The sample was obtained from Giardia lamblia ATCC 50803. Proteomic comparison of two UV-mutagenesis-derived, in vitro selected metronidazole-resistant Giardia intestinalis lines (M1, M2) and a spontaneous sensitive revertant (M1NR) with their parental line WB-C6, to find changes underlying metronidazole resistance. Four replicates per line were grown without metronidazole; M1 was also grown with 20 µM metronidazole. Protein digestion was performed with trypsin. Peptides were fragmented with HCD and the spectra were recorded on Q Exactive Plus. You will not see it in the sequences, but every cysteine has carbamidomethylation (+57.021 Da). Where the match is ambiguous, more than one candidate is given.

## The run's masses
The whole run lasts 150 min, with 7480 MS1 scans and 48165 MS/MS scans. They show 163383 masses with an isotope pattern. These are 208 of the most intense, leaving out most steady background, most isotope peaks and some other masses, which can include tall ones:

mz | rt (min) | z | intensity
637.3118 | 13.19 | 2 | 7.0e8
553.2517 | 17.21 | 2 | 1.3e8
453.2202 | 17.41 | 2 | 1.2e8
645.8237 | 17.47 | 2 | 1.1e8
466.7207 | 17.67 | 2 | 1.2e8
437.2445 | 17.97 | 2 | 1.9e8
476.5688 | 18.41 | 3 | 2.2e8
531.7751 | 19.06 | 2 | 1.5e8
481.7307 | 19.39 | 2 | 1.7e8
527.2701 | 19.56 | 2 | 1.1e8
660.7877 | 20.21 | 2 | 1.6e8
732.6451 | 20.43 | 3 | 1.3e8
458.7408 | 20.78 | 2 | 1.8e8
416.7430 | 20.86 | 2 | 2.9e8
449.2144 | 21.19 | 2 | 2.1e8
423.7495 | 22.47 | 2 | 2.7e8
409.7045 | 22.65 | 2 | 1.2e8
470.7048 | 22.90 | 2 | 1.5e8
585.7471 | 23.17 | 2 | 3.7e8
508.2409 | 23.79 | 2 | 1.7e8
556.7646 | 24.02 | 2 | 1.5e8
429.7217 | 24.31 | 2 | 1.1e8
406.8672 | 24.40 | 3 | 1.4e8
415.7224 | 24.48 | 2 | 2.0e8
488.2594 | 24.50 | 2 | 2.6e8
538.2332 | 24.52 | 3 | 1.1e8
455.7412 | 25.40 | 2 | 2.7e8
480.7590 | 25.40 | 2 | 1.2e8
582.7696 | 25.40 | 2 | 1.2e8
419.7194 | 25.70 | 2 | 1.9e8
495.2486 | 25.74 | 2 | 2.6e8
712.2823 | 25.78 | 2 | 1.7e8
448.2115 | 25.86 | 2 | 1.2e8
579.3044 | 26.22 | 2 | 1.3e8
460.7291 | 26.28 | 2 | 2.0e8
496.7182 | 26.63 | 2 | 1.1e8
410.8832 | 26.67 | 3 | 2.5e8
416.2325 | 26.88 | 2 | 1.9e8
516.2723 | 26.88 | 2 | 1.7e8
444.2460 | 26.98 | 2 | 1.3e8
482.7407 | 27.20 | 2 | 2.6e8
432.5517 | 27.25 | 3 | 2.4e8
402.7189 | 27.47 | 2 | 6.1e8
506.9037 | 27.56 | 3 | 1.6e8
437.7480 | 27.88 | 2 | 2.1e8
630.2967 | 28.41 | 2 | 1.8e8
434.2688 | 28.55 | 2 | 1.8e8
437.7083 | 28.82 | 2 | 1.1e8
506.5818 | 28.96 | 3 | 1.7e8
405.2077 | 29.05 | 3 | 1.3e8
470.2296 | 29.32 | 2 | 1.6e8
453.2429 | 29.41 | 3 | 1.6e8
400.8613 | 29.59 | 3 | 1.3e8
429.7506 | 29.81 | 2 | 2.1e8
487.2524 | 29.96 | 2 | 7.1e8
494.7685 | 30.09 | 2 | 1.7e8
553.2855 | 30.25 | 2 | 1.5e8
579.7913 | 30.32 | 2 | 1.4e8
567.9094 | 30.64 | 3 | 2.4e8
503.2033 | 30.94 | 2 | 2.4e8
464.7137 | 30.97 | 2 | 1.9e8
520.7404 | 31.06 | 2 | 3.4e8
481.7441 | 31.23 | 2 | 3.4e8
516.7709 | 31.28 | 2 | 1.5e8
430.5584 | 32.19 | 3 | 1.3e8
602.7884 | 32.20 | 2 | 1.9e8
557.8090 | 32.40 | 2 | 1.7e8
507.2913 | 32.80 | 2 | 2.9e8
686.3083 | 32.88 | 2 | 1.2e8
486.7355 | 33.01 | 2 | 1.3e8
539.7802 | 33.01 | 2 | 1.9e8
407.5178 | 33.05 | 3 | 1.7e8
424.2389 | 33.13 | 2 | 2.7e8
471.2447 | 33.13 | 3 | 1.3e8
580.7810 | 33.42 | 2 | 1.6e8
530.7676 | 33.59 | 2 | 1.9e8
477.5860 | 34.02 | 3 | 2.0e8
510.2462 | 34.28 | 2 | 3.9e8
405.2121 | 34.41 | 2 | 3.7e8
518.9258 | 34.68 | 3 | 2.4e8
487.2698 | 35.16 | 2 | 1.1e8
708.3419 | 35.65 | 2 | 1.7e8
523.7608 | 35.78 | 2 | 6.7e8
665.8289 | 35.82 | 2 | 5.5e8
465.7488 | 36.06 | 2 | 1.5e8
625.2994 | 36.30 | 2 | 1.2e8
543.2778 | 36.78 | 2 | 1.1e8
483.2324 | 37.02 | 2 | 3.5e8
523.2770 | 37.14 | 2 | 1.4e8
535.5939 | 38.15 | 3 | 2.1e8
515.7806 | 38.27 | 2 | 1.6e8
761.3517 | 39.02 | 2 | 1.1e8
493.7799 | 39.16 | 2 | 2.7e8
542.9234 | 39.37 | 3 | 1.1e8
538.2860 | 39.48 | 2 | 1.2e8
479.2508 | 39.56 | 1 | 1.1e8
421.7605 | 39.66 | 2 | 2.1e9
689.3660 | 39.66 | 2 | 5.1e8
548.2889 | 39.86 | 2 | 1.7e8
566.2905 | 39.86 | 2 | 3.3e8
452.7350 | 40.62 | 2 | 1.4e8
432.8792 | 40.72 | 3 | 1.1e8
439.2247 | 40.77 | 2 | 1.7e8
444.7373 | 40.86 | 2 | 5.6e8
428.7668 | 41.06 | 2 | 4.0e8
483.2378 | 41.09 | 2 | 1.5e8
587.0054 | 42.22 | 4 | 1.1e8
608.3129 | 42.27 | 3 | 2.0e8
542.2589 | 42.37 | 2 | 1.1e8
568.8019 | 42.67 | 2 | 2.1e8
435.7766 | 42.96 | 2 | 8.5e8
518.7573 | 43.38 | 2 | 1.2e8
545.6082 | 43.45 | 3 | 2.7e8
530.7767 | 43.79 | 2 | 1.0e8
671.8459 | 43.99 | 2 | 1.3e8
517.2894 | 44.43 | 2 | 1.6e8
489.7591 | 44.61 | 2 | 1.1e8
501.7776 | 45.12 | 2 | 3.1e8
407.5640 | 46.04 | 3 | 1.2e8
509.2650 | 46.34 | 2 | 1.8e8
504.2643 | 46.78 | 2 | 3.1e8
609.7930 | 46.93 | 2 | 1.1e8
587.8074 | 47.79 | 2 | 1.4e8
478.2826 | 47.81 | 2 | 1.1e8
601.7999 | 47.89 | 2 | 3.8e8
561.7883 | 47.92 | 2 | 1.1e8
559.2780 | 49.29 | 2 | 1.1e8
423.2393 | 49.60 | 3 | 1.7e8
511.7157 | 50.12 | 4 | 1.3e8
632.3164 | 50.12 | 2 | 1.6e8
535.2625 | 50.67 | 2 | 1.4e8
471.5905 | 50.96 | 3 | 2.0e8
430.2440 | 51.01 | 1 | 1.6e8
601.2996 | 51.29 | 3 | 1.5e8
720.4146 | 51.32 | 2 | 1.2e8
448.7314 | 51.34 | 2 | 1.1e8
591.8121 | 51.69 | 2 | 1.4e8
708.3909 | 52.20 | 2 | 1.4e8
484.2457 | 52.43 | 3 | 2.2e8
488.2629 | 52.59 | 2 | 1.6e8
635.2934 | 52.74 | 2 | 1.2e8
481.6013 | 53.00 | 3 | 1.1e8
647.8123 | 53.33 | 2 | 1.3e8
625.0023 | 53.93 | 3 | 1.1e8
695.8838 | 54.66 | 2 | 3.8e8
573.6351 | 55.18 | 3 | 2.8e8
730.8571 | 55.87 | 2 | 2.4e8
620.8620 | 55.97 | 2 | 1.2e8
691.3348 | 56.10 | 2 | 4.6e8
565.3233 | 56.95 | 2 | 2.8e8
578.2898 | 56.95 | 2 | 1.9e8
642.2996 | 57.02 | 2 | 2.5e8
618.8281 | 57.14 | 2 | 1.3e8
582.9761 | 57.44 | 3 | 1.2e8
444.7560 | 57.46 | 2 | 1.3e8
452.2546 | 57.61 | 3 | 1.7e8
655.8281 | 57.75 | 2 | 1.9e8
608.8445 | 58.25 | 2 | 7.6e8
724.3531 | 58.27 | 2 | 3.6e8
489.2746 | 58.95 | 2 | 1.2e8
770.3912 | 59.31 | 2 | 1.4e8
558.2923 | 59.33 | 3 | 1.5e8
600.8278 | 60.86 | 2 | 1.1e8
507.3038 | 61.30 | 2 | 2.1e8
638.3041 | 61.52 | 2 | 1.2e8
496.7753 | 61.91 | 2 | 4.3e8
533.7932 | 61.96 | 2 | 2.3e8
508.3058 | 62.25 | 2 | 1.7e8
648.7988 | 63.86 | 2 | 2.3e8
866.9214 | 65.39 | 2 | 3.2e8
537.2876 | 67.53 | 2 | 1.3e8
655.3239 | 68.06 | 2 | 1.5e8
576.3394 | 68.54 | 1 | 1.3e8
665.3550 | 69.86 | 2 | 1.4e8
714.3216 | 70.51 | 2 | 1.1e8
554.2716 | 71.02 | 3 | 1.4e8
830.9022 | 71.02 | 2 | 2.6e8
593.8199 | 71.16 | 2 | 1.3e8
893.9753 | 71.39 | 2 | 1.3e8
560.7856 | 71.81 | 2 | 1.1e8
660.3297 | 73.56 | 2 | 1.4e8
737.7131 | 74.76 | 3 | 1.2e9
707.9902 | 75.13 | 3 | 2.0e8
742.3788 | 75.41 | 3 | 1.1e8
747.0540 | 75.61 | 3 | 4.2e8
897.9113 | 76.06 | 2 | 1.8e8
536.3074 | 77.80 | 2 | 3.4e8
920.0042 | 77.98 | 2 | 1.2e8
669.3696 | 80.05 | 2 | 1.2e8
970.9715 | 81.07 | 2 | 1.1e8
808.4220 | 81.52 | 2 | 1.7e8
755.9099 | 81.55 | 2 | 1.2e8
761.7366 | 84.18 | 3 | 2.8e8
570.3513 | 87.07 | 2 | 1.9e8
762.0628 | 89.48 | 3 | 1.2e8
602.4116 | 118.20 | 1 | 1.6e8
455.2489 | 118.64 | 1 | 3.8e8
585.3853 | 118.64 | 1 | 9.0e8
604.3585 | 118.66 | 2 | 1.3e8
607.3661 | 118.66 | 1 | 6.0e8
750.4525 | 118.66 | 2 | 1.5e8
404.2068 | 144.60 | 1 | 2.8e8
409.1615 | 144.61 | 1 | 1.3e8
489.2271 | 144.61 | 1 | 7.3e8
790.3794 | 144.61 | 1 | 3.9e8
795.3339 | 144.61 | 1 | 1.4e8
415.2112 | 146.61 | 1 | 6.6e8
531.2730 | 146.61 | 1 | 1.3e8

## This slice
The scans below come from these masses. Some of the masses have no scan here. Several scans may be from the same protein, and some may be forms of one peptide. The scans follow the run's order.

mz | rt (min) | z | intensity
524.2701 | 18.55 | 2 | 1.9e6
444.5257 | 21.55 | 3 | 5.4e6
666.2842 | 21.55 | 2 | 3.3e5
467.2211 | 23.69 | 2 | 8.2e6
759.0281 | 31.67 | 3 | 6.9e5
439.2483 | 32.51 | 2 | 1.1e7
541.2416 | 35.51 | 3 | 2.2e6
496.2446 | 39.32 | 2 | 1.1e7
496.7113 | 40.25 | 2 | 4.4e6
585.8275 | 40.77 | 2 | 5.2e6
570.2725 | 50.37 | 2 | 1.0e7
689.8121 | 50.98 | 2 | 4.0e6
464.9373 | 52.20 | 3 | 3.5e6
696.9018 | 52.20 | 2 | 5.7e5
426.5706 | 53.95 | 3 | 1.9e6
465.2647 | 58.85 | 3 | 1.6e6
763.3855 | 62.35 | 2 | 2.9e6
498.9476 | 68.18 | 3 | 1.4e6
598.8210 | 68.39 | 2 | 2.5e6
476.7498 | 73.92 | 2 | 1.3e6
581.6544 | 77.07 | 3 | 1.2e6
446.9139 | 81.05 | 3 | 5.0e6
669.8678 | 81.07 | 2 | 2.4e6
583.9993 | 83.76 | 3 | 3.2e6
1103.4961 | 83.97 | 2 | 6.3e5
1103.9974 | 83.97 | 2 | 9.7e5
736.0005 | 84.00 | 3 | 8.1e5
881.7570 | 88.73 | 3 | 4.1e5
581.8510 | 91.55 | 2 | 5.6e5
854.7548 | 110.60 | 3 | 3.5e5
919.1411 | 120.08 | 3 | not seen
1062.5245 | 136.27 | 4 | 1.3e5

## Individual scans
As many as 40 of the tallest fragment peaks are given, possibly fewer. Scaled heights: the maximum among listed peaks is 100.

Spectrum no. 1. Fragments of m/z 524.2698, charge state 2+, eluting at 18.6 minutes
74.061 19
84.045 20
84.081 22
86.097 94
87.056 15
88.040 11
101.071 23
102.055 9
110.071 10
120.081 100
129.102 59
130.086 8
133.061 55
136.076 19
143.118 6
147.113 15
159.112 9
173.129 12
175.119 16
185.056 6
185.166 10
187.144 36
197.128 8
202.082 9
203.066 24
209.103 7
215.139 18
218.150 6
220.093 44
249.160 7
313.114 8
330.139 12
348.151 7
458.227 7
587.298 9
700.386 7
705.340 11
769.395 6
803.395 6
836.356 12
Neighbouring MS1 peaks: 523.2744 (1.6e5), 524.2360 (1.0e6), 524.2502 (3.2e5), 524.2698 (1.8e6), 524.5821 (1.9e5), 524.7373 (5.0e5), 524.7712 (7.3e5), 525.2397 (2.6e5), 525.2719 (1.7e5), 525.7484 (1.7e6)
Assignments: y1 = 133.061; y2 = 220.093; y3 = 348.151; b5 = 587.298; b6 = 700.386; y2-H2O = 202.082; y2-NH3 = 203.066; y3-H2O = 330.139; int DTIQ = 458.227; T immonium = 74.061; E-H2O immonium = 84.045; K-NH3 immonium = 84.081; L/I immonium = 86.097; N immonium = 87.056; D immonium = 88.040; Q immonium = 101.071; E immonium = 102.055
Proposed peptide: IKEDTIQSN (confidence 0.98)

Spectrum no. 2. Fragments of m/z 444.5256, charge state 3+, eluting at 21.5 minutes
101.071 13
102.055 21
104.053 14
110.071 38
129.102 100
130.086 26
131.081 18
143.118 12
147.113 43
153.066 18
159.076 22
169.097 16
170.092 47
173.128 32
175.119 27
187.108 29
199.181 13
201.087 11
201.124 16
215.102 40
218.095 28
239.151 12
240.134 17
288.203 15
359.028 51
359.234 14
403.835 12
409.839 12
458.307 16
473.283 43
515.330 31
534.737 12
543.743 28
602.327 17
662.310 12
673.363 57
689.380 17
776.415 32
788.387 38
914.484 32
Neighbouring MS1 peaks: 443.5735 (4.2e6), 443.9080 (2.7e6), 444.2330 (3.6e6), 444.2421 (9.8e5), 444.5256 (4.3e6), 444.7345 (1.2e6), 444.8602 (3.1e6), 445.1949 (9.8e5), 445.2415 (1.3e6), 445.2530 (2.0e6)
Assignments: y1 = 147.113; y9^2+ = 543.743; y1-H2O = 129.102; y1-NH3 = 130.086; y9-H2O^2+ = 534.737; a2 = 218.095; M immonium = 104.053; H immonium = 110.071
Proposed peptide: NMGCSVHDFHK (confidence 0.60) or anything else (confidence 0.40)

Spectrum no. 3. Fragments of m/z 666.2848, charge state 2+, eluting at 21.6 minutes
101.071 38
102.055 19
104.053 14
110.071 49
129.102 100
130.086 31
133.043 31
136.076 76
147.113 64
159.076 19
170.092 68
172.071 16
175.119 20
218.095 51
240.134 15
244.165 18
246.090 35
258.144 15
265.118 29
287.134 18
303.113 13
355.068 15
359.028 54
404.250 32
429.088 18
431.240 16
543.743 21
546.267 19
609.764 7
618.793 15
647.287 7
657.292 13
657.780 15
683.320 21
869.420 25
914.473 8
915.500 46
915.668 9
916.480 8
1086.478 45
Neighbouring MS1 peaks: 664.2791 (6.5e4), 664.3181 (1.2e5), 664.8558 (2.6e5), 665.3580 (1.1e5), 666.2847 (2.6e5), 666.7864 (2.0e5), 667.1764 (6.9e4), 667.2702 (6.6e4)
Assignments: y1 = 147.113; y3 = 431.240; y4 = 546.267; y5 = 683.320; y7 = 869.420; y9 = 1086.478; y9^2+ = 543.743; b2 = 246.090; b3 = 303.113; y1-H2O = 129.102; y1-NH3 = 130.086; a2 = 218.095; M immonium = 104.053; H immonium = 110.071; C(cam) immonium = 133.043
Proposed peptide: NMGCSVHDFHK (confidence 0.99)

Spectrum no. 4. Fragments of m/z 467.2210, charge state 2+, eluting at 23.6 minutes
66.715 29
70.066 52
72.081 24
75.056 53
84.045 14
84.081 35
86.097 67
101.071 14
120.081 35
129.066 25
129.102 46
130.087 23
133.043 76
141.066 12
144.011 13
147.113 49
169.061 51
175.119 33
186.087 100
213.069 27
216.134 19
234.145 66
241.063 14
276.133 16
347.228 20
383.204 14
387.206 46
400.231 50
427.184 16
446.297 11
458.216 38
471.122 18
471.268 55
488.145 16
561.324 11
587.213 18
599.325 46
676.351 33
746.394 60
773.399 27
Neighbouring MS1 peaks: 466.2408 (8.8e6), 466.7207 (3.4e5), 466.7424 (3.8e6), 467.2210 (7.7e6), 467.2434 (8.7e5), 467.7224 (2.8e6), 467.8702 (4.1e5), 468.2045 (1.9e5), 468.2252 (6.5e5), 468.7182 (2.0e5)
Assignments: y1 = 147.113; y2 = 234.145; y3 = 347.228; y4 = 446.297; y5 = 561.324; y6 = 676.351; y7 = 773.399; y7^2+ = 387.206; b4 = 488.145; b5 = 587.213; y1-H2O = 129.102; y1-NH3 = 130.087; y2-H2O = 216.134; a1 = 133.043; precursor-H2O^2+ = 458.216; int PDDV = 427.184; P immonium = 70.066; V immonium = 72.081; K-NH3 immonium = 84.081; L/I immonium = 86.097
Proposed peptide: CPDDVISK (confidence 0.99)

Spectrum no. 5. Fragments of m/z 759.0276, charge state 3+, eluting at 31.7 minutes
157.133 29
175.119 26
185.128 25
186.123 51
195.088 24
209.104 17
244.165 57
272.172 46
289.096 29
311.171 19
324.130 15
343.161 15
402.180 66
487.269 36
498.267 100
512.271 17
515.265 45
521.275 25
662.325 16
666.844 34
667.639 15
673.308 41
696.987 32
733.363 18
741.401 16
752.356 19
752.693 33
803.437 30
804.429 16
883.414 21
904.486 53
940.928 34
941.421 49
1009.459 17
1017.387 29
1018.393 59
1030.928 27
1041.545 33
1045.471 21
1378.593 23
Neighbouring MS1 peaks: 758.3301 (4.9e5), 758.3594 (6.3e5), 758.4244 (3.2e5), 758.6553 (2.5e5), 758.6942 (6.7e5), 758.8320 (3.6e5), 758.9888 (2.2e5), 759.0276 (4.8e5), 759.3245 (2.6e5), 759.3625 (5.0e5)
Assignments: y1 = 175.119; y7 = 803.437; y8 = 904.486; y9 = 1041.545; y9^2+ = 521.275; y12^2+ = 666.844; y15^2+ = 883.414; y16^2+ = 940.928; y17^2+ = 1009.459; y17^3+ = 673.308; y18^3+ = 696.987; b2 = 185.128; y9-H2O^2+ = 512.271; a2 = 157.133; precursor-H2O^3+ = 752.356; int AHD = 324.130; precursor-H2O^3+ iso1 = 752.693; y16^2+ iso1 = 941.421
Proposed peptide: AIAHDCLCPGHHTTNVSNIR with an M+2 precursor (confidence 0.90)

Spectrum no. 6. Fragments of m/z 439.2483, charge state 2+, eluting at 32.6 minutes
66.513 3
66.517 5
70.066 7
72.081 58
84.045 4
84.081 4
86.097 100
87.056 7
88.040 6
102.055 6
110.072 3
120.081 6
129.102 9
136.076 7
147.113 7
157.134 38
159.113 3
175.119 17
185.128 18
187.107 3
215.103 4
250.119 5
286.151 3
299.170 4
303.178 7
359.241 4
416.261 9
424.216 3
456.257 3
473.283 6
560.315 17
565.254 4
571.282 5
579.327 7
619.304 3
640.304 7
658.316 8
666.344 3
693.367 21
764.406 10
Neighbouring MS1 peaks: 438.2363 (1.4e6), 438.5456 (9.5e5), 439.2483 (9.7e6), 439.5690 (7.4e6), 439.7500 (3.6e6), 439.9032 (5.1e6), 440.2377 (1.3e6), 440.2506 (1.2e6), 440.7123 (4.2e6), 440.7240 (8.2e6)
Assignments: y1 = 175.119; y2 = 303.178; y3 = 416.261; y4 = 579.327; y5 = 693.367; y6 = 764.406; b2 = 185.128; b3 = 299.170; y2-NH3 = 286.151; a2 = 157.134; Q-NH3 immonium = 84.045; L/I immonium = 86.097; N immonium = 87.056; Y immonium = 136.076
Proposed peptide: LANYIQR (confidence 0.99)

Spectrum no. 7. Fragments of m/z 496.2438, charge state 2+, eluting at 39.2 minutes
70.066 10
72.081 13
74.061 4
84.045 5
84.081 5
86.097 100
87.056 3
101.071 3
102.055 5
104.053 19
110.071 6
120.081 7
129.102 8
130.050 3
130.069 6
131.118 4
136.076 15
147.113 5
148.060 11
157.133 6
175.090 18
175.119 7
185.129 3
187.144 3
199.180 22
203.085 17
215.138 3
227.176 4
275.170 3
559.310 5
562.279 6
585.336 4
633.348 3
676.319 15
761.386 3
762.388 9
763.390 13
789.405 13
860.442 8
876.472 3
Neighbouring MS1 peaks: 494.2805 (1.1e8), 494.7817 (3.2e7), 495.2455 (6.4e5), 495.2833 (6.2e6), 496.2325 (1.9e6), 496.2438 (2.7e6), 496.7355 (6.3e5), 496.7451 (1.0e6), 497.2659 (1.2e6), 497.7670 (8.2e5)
Assignments: y1 = 175.119; y4 = 562.279; y5 = 676.319; y6 = 789.405; y7 = 860.442; b2 = 203.085; a2 = 175.090; int AL-CO = 157.133; int AL = 185.129; L/I immonium = 86.097; N immonium = 87.056; M immonium = 104.053
Proposed peptide: MALNNCLR (confidence 0.99)

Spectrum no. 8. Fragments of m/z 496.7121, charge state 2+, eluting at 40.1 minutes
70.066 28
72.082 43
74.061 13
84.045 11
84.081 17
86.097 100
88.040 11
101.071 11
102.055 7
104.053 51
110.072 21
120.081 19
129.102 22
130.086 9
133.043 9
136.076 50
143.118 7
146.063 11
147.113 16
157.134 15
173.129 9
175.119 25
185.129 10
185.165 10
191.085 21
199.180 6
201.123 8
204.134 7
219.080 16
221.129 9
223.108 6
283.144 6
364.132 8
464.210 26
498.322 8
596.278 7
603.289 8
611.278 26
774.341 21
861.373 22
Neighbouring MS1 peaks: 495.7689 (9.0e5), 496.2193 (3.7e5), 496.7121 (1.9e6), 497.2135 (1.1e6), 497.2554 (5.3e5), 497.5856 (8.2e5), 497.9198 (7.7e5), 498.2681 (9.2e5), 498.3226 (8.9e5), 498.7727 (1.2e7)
Assignments: y1 = 175.119; y4 = 464.210; y5 = 611.278; y6 = 774.341; y7 = 861.373; b2 = 219.080; b3-H2O = 364.132; a2 = 191.085; D immonium = 88.040; M immonium = 104.053; F immonium = 120.081; Y immonium = 136.076
Proposed peptide: MSYFSSDR (confidence 0.99)

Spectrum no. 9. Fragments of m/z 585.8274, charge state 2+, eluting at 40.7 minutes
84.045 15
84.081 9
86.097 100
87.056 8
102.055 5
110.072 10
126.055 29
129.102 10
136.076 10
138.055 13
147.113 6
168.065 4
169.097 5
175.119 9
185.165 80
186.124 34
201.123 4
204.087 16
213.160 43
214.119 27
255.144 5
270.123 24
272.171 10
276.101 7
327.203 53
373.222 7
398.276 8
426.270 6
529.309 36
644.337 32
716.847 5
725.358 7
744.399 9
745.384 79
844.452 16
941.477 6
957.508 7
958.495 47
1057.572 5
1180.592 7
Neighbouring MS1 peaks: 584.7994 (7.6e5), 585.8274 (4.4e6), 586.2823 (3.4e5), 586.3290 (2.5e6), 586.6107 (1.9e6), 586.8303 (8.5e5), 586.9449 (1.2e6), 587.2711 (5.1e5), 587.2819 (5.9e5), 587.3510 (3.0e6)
Assignments: y1 = 175.119; y2 = 272.171; y3 = 373.222; y5 = 529.309; y6 = 644.337; y7 = 745.384; y8 = 844.452; y9 = 958.495; y10 = 1057.572; b2 = 213.160; b3 = 327.203; b4 = 426.270; y2-NH3 = 255.144; y9-NH3 = 941.477; a2 = 185.165; a4 = 398.276; int VN-CO = 186.124; int VT = 201.123; int VN = 214.119; L/I immonium = 86.097; N immonium = 87.056
Proposed peptide: IVNVTN[+0.9840]GVTPR (confidence 0.99)

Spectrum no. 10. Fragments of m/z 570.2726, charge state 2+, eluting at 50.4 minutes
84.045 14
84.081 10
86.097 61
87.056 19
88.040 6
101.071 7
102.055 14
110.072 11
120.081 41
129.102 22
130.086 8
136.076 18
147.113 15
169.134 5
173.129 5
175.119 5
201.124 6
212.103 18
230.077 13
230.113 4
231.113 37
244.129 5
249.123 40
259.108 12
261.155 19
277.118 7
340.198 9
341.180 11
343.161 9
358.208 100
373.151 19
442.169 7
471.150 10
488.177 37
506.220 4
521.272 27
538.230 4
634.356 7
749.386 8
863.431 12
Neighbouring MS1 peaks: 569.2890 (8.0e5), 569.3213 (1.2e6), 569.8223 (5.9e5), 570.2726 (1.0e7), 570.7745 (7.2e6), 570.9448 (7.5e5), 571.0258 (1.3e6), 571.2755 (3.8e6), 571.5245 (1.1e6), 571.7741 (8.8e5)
Assignments: y1 = 147.113; y2 = 261.155; y3 = 358.208; y4 = 521.272; y5 = 634.356; y6 = 749.386; y7 = 863.431; b2 = 277.118; y1-H2O = 129.102; y1-NH3 = 130.086; y2-NH3 = 244.129; y3-H2O = 340.198; y3-NH3 = 341.180; b2-H2O = 259.108; b3-H2O = 373.151; b4-H2O = 488.177; a1 = 102.055; a2 = 249.123; int PN = 212.103; int ND = 230.077; int NDL = 343.161; E-H2O immonium = 84.045; K-NH3 immonium = 84.081; L/I immonium = 86.097; N immonium = 87.056; D immonium = 88.040; F immonium = 120.081; Y immonium = 136.076
Proposed peptide: EFNDLYPNK (confidence 0.99)

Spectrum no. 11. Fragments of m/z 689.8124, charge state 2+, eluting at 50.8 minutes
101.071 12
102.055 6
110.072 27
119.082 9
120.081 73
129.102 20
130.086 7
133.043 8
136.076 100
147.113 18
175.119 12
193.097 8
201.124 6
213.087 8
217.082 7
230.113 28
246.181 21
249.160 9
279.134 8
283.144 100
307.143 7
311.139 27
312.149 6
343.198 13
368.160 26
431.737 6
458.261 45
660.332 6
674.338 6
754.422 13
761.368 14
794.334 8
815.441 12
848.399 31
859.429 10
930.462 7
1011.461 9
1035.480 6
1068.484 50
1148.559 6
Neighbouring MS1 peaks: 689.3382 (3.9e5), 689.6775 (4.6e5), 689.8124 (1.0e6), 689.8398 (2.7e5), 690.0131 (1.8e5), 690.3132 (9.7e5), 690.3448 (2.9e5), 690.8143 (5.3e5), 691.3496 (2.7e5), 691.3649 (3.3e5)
Assignments: y1 = 147.113; y2 = 246.181; y4 = 458.261; y6 = 674.338; y7 = 761.368; y8 = 848.399; y9 = 1011.461; y10 = 1068.484; b2 = 311.139; b3 = 368.160; y1-H2O = 129.102; y1-NH3 = 130.086; y3-H2O = 343.198; a2 = 283.144; int PD = 213.087; int SE = 217.082; E immonium = 102.055; F immonium = 120.081; Y immonium = 136.076
Proposed peptide: FYGYSSSEPDVK (confidence 0.99)

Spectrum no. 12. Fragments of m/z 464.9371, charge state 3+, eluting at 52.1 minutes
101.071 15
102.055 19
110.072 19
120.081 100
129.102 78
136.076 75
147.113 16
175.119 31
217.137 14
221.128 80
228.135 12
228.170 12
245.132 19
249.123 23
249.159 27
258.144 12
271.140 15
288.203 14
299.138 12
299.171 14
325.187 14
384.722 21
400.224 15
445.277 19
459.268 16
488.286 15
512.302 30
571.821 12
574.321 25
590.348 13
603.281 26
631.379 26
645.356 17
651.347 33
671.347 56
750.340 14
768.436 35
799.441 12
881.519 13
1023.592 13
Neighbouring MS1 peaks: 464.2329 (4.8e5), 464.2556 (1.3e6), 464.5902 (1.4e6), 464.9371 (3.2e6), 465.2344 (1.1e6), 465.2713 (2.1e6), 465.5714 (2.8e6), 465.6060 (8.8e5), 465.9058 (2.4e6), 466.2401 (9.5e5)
Assignments: y1 = 175.119; y2 = 288.203; y5 = 631.379; y6 = 768.436; y6^2+ = 384.722; y7 = 881.519; y9 = 1023.592; y9^2+ = 512.302; y11^2+ = 590.348; b3 = 271.140; int GVA = 228.135; int GVAA = 299.171; E immonium = 102.055; H immonium = 110.072
Proposed peptide: VNGVAALHTEIIR (confidence 0.99)

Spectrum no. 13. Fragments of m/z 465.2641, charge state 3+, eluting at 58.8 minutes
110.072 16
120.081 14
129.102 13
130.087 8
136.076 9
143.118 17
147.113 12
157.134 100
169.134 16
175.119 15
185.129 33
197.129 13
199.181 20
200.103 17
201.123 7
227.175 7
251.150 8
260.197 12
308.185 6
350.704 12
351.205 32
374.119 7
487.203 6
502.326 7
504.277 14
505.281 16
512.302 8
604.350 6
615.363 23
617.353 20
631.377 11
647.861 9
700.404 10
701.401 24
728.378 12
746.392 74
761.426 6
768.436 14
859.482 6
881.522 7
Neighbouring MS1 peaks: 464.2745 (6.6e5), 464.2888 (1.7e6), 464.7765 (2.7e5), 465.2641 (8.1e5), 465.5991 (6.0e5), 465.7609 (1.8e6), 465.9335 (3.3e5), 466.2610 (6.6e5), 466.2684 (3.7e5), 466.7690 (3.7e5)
Against scan 12, the neutral mass is about 0.98 Da heavier. The peaks in common include scan 12's y1, y5, y6, y7 and y9^2+.
Assignments: y1 = 175.119; y5 = 631.377; y6 = 768.436; y7 = 881.522; y9^2+ = 512.302; y12^2+ = 647.861; H immonium = 110.072
Proposed peptide: VN[+0.9840]GVAALHTEIIR (confidence 0.90)

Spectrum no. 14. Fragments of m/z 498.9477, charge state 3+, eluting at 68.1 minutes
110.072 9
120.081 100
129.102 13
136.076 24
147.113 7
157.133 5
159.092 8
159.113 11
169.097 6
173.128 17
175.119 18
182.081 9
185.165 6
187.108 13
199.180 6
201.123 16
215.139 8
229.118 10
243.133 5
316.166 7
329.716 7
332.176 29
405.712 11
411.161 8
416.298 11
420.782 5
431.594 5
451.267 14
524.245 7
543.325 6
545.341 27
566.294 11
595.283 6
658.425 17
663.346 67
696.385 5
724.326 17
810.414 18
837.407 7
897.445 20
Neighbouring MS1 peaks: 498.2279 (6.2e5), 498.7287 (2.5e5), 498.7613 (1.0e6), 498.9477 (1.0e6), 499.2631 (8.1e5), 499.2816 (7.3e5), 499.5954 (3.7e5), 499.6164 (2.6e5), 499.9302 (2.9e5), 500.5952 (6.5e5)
Assignments: y1 = 175.119; y3 = 416.298; y4 = 545.341; y5 = 658.425; y5^2+ = 329.716; y11^3+ = 431.594; b4 = 411.161; b5 = 524.245; b6 = 595.283; b7 = 724.326; b8 = 837.407; H immonium = 110.072
Proposed peptide: DSHAIAELLEIKR (confidence 0.99)

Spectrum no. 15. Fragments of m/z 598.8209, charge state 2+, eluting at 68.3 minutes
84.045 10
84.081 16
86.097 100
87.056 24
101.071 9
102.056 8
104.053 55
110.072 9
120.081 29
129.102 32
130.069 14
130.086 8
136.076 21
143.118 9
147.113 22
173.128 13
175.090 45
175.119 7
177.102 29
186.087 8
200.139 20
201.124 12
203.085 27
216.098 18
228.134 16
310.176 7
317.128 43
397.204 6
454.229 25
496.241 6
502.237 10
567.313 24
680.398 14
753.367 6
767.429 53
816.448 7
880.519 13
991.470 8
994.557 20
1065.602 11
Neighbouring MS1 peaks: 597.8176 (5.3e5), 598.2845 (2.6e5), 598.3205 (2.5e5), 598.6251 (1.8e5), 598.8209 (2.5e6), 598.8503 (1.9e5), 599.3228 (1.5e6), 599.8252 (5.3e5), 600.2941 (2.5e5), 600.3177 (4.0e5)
Assignments: y1 = 147.113; y2 = 310.176; y3 = 397.204; y4 = 454.229; y5 = 567.313; y6 = 680.398; y7 = 767.429; y8 = 880.519; y9 = 994.557; y10 = 1065.602; b2 = 203.085; b3 = 317.128; y1-H2O = 129.102; y1-NH3 = 130.086; a2 = 175.090; int LS-CO = 173.128; int AN = 186.087; int NL-CO = 200.139; int LS = 201.124; int NL = 228.134; K-NH3 immonium = 84.081; L/I immonium = 86.097; N immonium = 87.056; M immonium = 104.053; Y immonium = 136.076
Proposed peptide: MANLSIIGSYK (confidence 0.99)

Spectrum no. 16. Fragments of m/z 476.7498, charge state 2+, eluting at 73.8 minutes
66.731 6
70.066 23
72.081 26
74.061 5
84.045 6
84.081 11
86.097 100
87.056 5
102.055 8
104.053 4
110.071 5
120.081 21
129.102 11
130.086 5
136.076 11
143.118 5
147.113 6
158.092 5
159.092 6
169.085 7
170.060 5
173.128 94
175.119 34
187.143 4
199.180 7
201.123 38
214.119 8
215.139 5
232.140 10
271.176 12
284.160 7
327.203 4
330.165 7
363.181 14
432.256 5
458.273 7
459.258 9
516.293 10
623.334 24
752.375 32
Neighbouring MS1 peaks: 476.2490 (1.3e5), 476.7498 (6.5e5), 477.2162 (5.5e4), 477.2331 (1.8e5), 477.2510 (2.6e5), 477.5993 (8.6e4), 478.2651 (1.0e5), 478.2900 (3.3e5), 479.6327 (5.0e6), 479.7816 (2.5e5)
Assignments: y1 = 175.119; y2 = 232.140; y3 = 363.181; y5 = 623.334; y6 = 752.375; b2 = 201.123; b3 = 330.165; y1-NH3 = 158.092; a2 = 173.128; E-H2O immonium = 84.045; L/I immonium = 86.097; E immonium = 102.055; M immonium = 104.053; F immonium = 120.081
Proposed peptide: SLEFLMGR (confidence 0.98)

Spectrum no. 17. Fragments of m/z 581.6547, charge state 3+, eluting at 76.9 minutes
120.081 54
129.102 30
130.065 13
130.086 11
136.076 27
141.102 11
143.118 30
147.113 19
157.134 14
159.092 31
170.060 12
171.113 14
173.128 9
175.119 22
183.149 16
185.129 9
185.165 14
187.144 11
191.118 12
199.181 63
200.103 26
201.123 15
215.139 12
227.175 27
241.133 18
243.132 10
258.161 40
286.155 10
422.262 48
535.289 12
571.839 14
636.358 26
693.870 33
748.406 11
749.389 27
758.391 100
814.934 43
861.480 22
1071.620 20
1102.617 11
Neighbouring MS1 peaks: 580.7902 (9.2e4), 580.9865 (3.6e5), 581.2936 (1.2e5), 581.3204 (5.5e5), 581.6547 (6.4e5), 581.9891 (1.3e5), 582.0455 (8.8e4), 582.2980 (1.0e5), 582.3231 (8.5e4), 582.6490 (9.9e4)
Assignments: y1 = 147.113; y6 = 748.406; y7 = 861.480; y9 = 1071.620; b2 = 286.155; y1-H2O = 129.102; y1-NH3 = 130.086; a2 = 258.161; Y immonium = 136.076; W immonium = 159.092
Proposed peptide: WVAQANPLLSHYLTK with an M+2 precursor (confidence 0.90) or ILEDEIADLRGTVAAR with an M+1 precursor (confidence 0.05)
More than one peptide fits the precursor and some of the fragments.

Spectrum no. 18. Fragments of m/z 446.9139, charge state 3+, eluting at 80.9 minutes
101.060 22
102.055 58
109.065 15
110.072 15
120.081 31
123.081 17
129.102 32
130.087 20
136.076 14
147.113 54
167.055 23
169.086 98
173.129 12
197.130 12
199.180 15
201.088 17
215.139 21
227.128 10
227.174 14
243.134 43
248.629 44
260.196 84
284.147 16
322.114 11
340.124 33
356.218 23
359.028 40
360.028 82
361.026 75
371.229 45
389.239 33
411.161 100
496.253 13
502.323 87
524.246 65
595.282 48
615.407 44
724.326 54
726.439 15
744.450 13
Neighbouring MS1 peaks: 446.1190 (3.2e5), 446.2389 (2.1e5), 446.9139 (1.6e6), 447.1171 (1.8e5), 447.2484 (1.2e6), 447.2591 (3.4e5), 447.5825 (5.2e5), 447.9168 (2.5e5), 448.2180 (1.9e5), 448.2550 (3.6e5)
Against scan 14, the neutral mass is about 156.10 Da lighter. The peaks in common include scan 14's b4, b5, b6 and b7. Shifted by that mass: scan 14's y3 to 260.196 (y2 here), y4 to 389.239 (y3 here), y5 to 502.323 (y4 here).
Assignments: y1 = 147.113; y2 = 260.196; y3 = 389.239; y4 = 502.323; y5 = 615.407; y6 = 744.450; b3 = 340.124; b4 = 411.161; b5 = 524.246; b6 = 595.282; b7 = 724.326; y1-H2O = 129.102; y1-NH3 = 130.087; y3-H2O = 371.229; y6-H2O = 726.439; b3-H2O = 322.114; a5 = 496.253; int LL-CO = 199.180; int AE = 201.088; int EL-CO = 215.139; int LL = 227.174; int EL = 243.134; int ELL = 356.218; E immonium = 102.055; H immonium = 110.072
Proposed peptide: DSHAIAELLEIK (confidence 0.99)

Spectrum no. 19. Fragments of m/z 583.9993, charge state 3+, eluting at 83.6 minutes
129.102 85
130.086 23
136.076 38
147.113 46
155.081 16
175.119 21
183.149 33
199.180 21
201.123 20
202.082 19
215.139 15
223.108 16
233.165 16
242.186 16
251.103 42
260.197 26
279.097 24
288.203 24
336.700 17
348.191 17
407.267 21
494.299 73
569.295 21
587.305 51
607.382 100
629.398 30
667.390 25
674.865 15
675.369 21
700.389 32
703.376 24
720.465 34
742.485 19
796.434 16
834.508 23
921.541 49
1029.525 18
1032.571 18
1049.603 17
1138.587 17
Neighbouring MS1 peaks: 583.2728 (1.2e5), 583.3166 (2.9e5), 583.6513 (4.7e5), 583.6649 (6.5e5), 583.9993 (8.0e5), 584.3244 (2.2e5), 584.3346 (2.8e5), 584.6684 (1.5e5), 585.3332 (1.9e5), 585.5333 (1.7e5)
Assignments: y1 = 147.113; y2 = 260.197; y3 = 407.267; y4 = 494.299; y5 = 607.382; y6 = 720.465; y7 = 834.508; y8 = 921.541; y9 = 1049.603; b2 = 242.186; b5 = 587.305; b6 = 700.389; b9 = 1029.525; y1-H2O = 129.102; y1-NH3 = 130.086; y9-NH3 = 1032.571; b5-H2O = 569.295; int IS = 201.123; int SN = 202.082; int TI = 215.139; int ISF = 348.191
Proposed peptide: IKEDTIQSNIISFIK with an M+1 precursor (confidence 0.99)

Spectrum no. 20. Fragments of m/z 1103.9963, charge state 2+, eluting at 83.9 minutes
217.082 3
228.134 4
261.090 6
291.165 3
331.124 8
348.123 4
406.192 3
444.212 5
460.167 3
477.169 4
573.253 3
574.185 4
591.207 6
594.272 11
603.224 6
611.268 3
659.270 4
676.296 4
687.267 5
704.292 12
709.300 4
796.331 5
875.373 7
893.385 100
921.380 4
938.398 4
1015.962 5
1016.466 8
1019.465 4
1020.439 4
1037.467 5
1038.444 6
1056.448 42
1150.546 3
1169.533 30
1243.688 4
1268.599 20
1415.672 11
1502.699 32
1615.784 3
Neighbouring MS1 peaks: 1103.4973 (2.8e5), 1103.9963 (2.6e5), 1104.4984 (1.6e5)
Assignments: y3 = 291.165; y4 = 406.192; y6 = 594.272; y7 = 709.300; y8 = 796.331; y9 = 893.385; y10 = 1056.448; y11 = 1169.533; y12 = 1268.599; y13 = 1415.672; y14 = 1502.699; y15 = 1615.784; b2 = 261.090; b3 = 348.123; b4 = 477.169; b5 = 591.207; b6 = 704.292; b8 = 938.398; b9 = 1037.467; b10 = 1150.546; y9-H2O = 875.373; y10-H2O = 1038.444; b5-NH3 = 574.185; b6-NH3 = 687.267; b9-NH3 = 1020.439; a6 = 676.296; int ES = 217.082; int NI = 228.134; int SEN = 331.124; int SENI = 444.212; int ESEN = 460.167; int PSDSTD = 603.224
Proposed peptide: MESENISFVLYPSDSTDSGK with an M+1 precursor (confidence 0.99)

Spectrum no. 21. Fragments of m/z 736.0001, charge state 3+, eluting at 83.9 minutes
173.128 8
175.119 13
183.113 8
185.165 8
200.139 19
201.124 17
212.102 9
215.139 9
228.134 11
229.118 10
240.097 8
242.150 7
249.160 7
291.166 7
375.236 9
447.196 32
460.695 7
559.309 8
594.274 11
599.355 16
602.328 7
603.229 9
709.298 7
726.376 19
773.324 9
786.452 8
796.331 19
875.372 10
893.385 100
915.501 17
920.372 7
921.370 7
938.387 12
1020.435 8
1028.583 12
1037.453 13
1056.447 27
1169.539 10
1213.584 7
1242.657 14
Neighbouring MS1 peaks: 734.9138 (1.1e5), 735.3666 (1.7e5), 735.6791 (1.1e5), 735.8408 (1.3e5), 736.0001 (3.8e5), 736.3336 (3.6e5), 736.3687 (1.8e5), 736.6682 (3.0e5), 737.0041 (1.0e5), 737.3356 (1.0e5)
Assignments: y3 = 291.166; y6 = 594.274; y7 = 709.298; y8 = 796.331; y9 = 893.385; y9^2+ = 447.196; y10 = 1056.447; y11 = 1169.539; b8 = 938.387; b9 = 1037.453; y9-H2O = 875.372; b8-H2O = 920.372; b8-NH3 = 921.370; b9-NH3 = 1020.435; int IS-CO = 173.128; int IS-H2O = 183.113; int NI-CO = 200.139; int IS = 201.124; int NI = 228.134; int PSDSTD = 603.229
Proposed peptide: MESENISFVLYPSDSTDSGK (confidence 0.90)

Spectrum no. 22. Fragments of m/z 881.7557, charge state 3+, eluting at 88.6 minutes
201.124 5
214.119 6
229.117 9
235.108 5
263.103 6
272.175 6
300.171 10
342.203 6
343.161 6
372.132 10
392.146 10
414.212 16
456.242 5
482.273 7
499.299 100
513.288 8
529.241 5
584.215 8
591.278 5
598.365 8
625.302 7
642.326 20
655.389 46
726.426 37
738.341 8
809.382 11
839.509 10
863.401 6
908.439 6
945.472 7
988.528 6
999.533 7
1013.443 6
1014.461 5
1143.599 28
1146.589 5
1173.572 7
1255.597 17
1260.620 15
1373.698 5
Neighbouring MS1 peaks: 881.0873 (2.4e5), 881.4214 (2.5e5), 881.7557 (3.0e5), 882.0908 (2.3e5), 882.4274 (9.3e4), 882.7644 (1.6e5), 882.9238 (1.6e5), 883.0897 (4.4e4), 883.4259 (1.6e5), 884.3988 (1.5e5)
Assignments: y4 = 499.299; y5 = 598.365; y6 = 655.389; y7 = 726.426; y8 = 839.509; y9 = 999.533; y11 = 1143.599; b2 = 300.171; b3 = 414.212; b4 = 513.288; b5 = 642.326; b8 = 1013.443; y4-NH3 = 482.273; y17-NH3^2+ = 863.401; y23-H2O^2+ = 1255.597; b5-NH3 = 625.302; a2 = 272.175; int VE-CO = 201.124; int NV = 214.119; int VE = 229.117; int NVE = 343.161; int PCN = 372.132; int WNVE = 529.241; int PCNPD = 584.215
Proposed peptide: IWNVEPCNPDSSVGSCLAGVPLNR with an M+2 precursor (confidence 0.99)

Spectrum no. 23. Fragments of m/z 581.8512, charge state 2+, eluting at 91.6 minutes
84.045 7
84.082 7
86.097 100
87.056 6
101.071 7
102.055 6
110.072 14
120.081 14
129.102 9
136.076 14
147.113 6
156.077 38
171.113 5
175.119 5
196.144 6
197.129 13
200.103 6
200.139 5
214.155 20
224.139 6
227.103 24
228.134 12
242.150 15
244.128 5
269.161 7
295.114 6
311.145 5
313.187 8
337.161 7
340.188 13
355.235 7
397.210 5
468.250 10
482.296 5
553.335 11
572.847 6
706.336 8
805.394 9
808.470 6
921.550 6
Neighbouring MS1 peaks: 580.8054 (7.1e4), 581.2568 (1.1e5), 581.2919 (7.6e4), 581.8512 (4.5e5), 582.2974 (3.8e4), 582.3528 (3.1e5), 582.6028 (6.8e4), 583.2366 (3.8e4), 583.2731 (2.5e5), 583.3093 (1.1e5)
Assignments: y1 = 156.077; y2 = 269.161; y7 = 808.470; y8 = 921.550; b2 = 242.150; b3 = 355.235; b2-H2O = 224.139; a1 = 101.071; a2 = 214.155; precursor-H2O^2+ = 572.847; int QA = 200.103; int LN-CO = 200.139; int LN = 228.134; int LQA = 313.187; Q-NH3 immonium = 84.045; L/I immonium = 86.097; N immonium = 87.056; H immonium = 110.072
Proposed peptide: QLLNILQAIH (confidence 0.99)

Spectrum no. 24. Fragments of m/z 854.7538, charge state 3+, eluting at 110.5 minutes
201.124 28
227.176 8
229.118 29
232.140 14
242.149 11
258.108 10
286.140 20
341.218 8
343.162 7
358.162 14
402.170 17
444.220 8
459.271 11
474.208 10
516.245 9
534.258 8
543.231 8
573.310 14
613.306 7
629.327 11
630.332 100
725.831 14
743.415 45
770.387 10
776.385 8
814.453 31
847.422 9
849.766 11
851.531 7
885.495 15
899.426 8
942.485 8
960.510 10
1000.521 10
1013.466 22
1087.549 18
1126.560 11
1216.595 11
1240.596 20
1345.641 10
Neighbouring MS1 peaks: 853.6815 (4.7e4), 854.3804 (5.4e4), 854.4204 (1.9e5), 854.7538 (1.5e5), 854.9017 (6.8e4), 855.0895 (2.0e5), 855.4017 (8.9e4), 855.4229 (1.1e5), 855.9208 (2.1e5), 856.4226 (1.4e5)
Assignments: y2 = 232.140; y5 = 459.271; y6 = 573.310; y7 = 630.332; y8 = 743.415; y9 = 814.453; y10 = 885.495; y11 = 1000.521; y12 = 1087.549; y13 = 1216.595; b2 = 229.118; b3 = 286.140; b5 = 534.258; b7 = 776.385; b8 = 847.422; b9 = 960.510; y7-NH3 = 613.306; b5-H2O = 516.245; b6-H2O = 629.327; b9-H2O = 942.485; a2 = 201.124; int LQ = 242.149; int QE = 258.108
Proposed peptide: DLGFTIEALQQEESDAALGNGGLGR with an M+1 precursor (confidence 0.99)

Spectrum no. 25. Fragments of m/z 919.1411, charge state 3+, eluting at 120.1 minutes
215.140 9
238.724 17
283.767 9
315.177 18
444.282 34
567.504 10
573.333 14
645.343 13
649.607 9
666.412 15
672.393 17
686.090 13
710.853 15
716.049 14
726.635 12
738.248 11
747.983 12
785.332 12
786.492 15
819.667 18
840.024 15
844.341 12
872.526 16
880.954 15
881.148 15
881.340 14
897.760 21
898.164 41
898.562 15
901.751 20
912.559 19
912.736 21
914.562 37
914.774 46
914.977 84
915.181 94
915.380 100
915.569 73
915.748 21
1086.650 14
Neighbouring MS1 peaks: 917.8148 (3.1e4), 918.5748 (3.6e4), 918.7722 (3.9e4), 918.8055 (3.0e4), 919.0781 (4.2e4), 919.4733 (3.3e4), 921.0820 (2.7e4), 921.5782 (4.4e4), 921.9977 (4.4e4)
Assignments: y4 = 444.282; y5 = 573.333; y6 = 672.393; y8 = 872.526; y10 = 1086.650
Proposed peptide: IAESEHEWLSNMQLLTSLVEPLSK with an M+1 precursor (confidence 0.60) or anything else (confidence 0.40)

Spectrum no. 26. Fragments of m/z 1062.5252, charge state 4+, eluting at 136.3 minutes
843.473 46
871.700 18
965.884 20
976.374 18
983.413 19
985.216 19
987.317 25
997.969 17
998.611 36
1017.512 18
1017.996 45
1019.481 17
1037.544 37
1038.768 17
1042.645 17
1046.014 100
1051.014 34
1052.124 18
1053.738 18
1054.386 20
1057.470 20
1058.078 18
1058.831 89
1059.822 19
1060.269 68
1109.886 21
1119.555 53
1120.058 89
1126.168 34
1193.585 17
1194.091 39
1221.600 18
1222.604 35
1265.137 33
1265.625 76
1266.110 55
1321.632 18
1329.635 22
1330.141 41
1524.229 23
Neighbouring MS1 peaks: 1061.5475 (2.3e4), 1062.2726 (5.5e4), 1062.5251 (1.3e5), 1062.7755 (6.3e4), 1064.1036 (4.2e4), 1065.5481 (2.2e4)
Assignments: y7 = 843.473; y17^2+ = 1017.512; y18^2+ = 1046.014; y19^2+ = 1119.555; y21^2+ = 1221.600; y23^2+ = 1329.635; y19^2+ iso1 = 1120.058; y23^2+ iso1 = 1330.141
Proposed peptide: LQISTSLNEVLDCIESGFFGGLDDYNTHFKPLVDMIR with an M+3 precursor (confidence 0.60) or anything else (confidence 0.40)

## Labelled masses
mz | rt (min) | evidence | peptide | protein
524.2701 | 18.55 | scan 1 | IKEDTIQSN | Alpha-1,4 glucan phosphorylase (E2RTR2)
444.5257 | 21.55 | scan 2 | NMGCSVHDFHK (uncertain) | Alpha-1,4 glucan phosphorylase (E2RTR2), if the peptide is right
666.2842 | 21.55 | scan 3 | NMGCSVHDFHK | Alpha-1,4 glucan phosphorylase (E2RTR2)
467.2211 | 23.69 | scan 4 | CPDDVISK | Alpha-1,4 glucan phosphorylase (E2RTR2)
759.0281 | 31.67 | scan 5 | AIAHDCLCPGHHTTNVSNIR with an M+2 precursor | Alpha-1,4 glucan phosphorylase (E2RTR2)
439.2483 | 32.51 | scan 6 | LANYIQR | Alpha-1,4 glucan phosphorylase (E2RTR2)
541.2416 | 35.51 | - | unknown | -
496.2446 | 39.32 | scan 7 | MALNNCLR | Alpha-1,4 glucan phosphorylase (E2RTR2)
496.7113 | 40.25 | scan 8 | MSYFSSDR | Alpha-1,4 glucan phosphorylase (E2RTR2)
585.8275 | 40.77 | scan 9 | IVNVTN[+0.9840]GVTPR | Alpha-1,4 glucan phosphorylase (E2RTR2)
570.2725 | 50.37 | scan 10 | EFNDLYPNK | Alpha-1,4 glucan phosphorylase (E2RTR2)
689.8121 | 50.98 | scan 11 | FYGYSSSEPDVK | Alpha-1,4 glucan phosphorylase (E2RTR2)
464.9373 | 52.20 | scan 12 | VNGVAALHTEIIR | Alpha-1,4 glucan phosphorylase (E2RTR2)
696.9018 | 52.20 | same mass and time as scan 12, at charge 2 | VNGVAALHTEIIR | Alpha-1,4 glucan phosphorylase (E2RTR2)
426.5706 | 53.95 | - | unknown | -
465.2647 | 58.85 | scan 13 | VN[+0.9840]GVAALHTEIIR | Alpha-1,4 glucan phosphorylase (E2RTR2)
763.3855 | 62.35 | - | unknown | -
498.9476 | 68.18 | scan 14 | DSHAIAELLEIKR | Alpha-1,4 glucan phosphorylase (E2RTR2)
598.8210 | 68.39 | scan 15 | MANLSIIGSYK | Alpha-1,4 glucan phosphorylase (E2RTR2)
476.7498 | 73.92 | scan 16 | SLEFLMGR | Alpha-1,4 glucan phosphorylase (E2RTR2)
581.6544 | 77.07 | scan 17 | WVAQANPLLSHYLTK with an M+2 precursor | Alpha-1,4 glucan phosphorylase (E2RTR2)
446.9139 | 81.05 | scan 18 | DSHAIAELLEIK | Alpha-1,4 glucan phosphorylase (E2RTR2)
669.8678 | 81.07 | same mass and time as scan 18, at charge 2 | DSHAIAELLEIK | Alpha-1,4 glucan phosphorylase (E2RTR2)
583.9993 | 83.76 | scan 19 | IKEDTIQSNIISFIK with an M+1 precursor | Alpha-1,4 glucan phosphorylase (E2RTR2)
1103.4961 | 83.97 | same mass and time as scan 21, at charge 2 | MESENISFVLYPSDSTDSGK | Alpha-1,4 glucan phosphorylase (E2RTR2)
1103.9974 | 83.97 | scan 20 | MESENISFVLYPSDSTDSGK with an M+1 precursor | Alpha-1,4 glucan phosphorylase (E2RTR2)
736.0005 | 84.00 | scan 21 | MESENISFVLYPSDSTDSGK | Alpha-1,4 glucan phosphorylase (E2RTR2)
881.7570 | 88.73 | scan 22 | IWNVEPCNPDSSVGSCLAGVPLNR with an M+2 precursor | Alpha-1,4 glucan phosphorylase (E2RTR2)
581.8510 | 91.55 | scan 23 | QLLNILQAIH | Alpha-1,4 glucan phosphorylase (E2RTR2)
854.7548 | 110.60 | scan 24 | DLGFTIEALQQEESDAALGNGGLGR with an M+1 precursor | Alpha-1,4 glucan phosphorylase (E2RTR2)
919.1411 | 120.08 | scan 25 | IAESEHEWLSNMQLLTSLVEPLSK with an M+1 precursor (uncertain) | Alpha-1,4 glucan phosphorylase (E2RTR2), if the peptide is right
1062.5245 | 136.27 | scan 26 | LQISTSLNEVLDCIESGFFGGLDDYNTHFKPLVDMIR with an M+3 precursor (uncertain) | Alpha-1,4 glucan phosphorylase (E2RTR2), if the peptide is right

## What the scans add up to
- Scans 1, 3, 4, 5, 6, 7, 8, 9, 10, 11, 12, 13, 14, 15, 16, 17, 18, 19, 20, 21, 22, 23 and 24: 21 peptides of Alpha-1,4 glucan phosphorylase (GL50803_006226, E2RTR2). These scans cover residues 71-85, 135-142, 163-187, 253-264, 281-300, 328-347, 371-381, 470-477, 492-515, 521-540, 542-556, 587-599, 605-611, 642-651, 875-890 and 899-922 of its 924 residues. Scans 2, 25 and 26 may belong here too.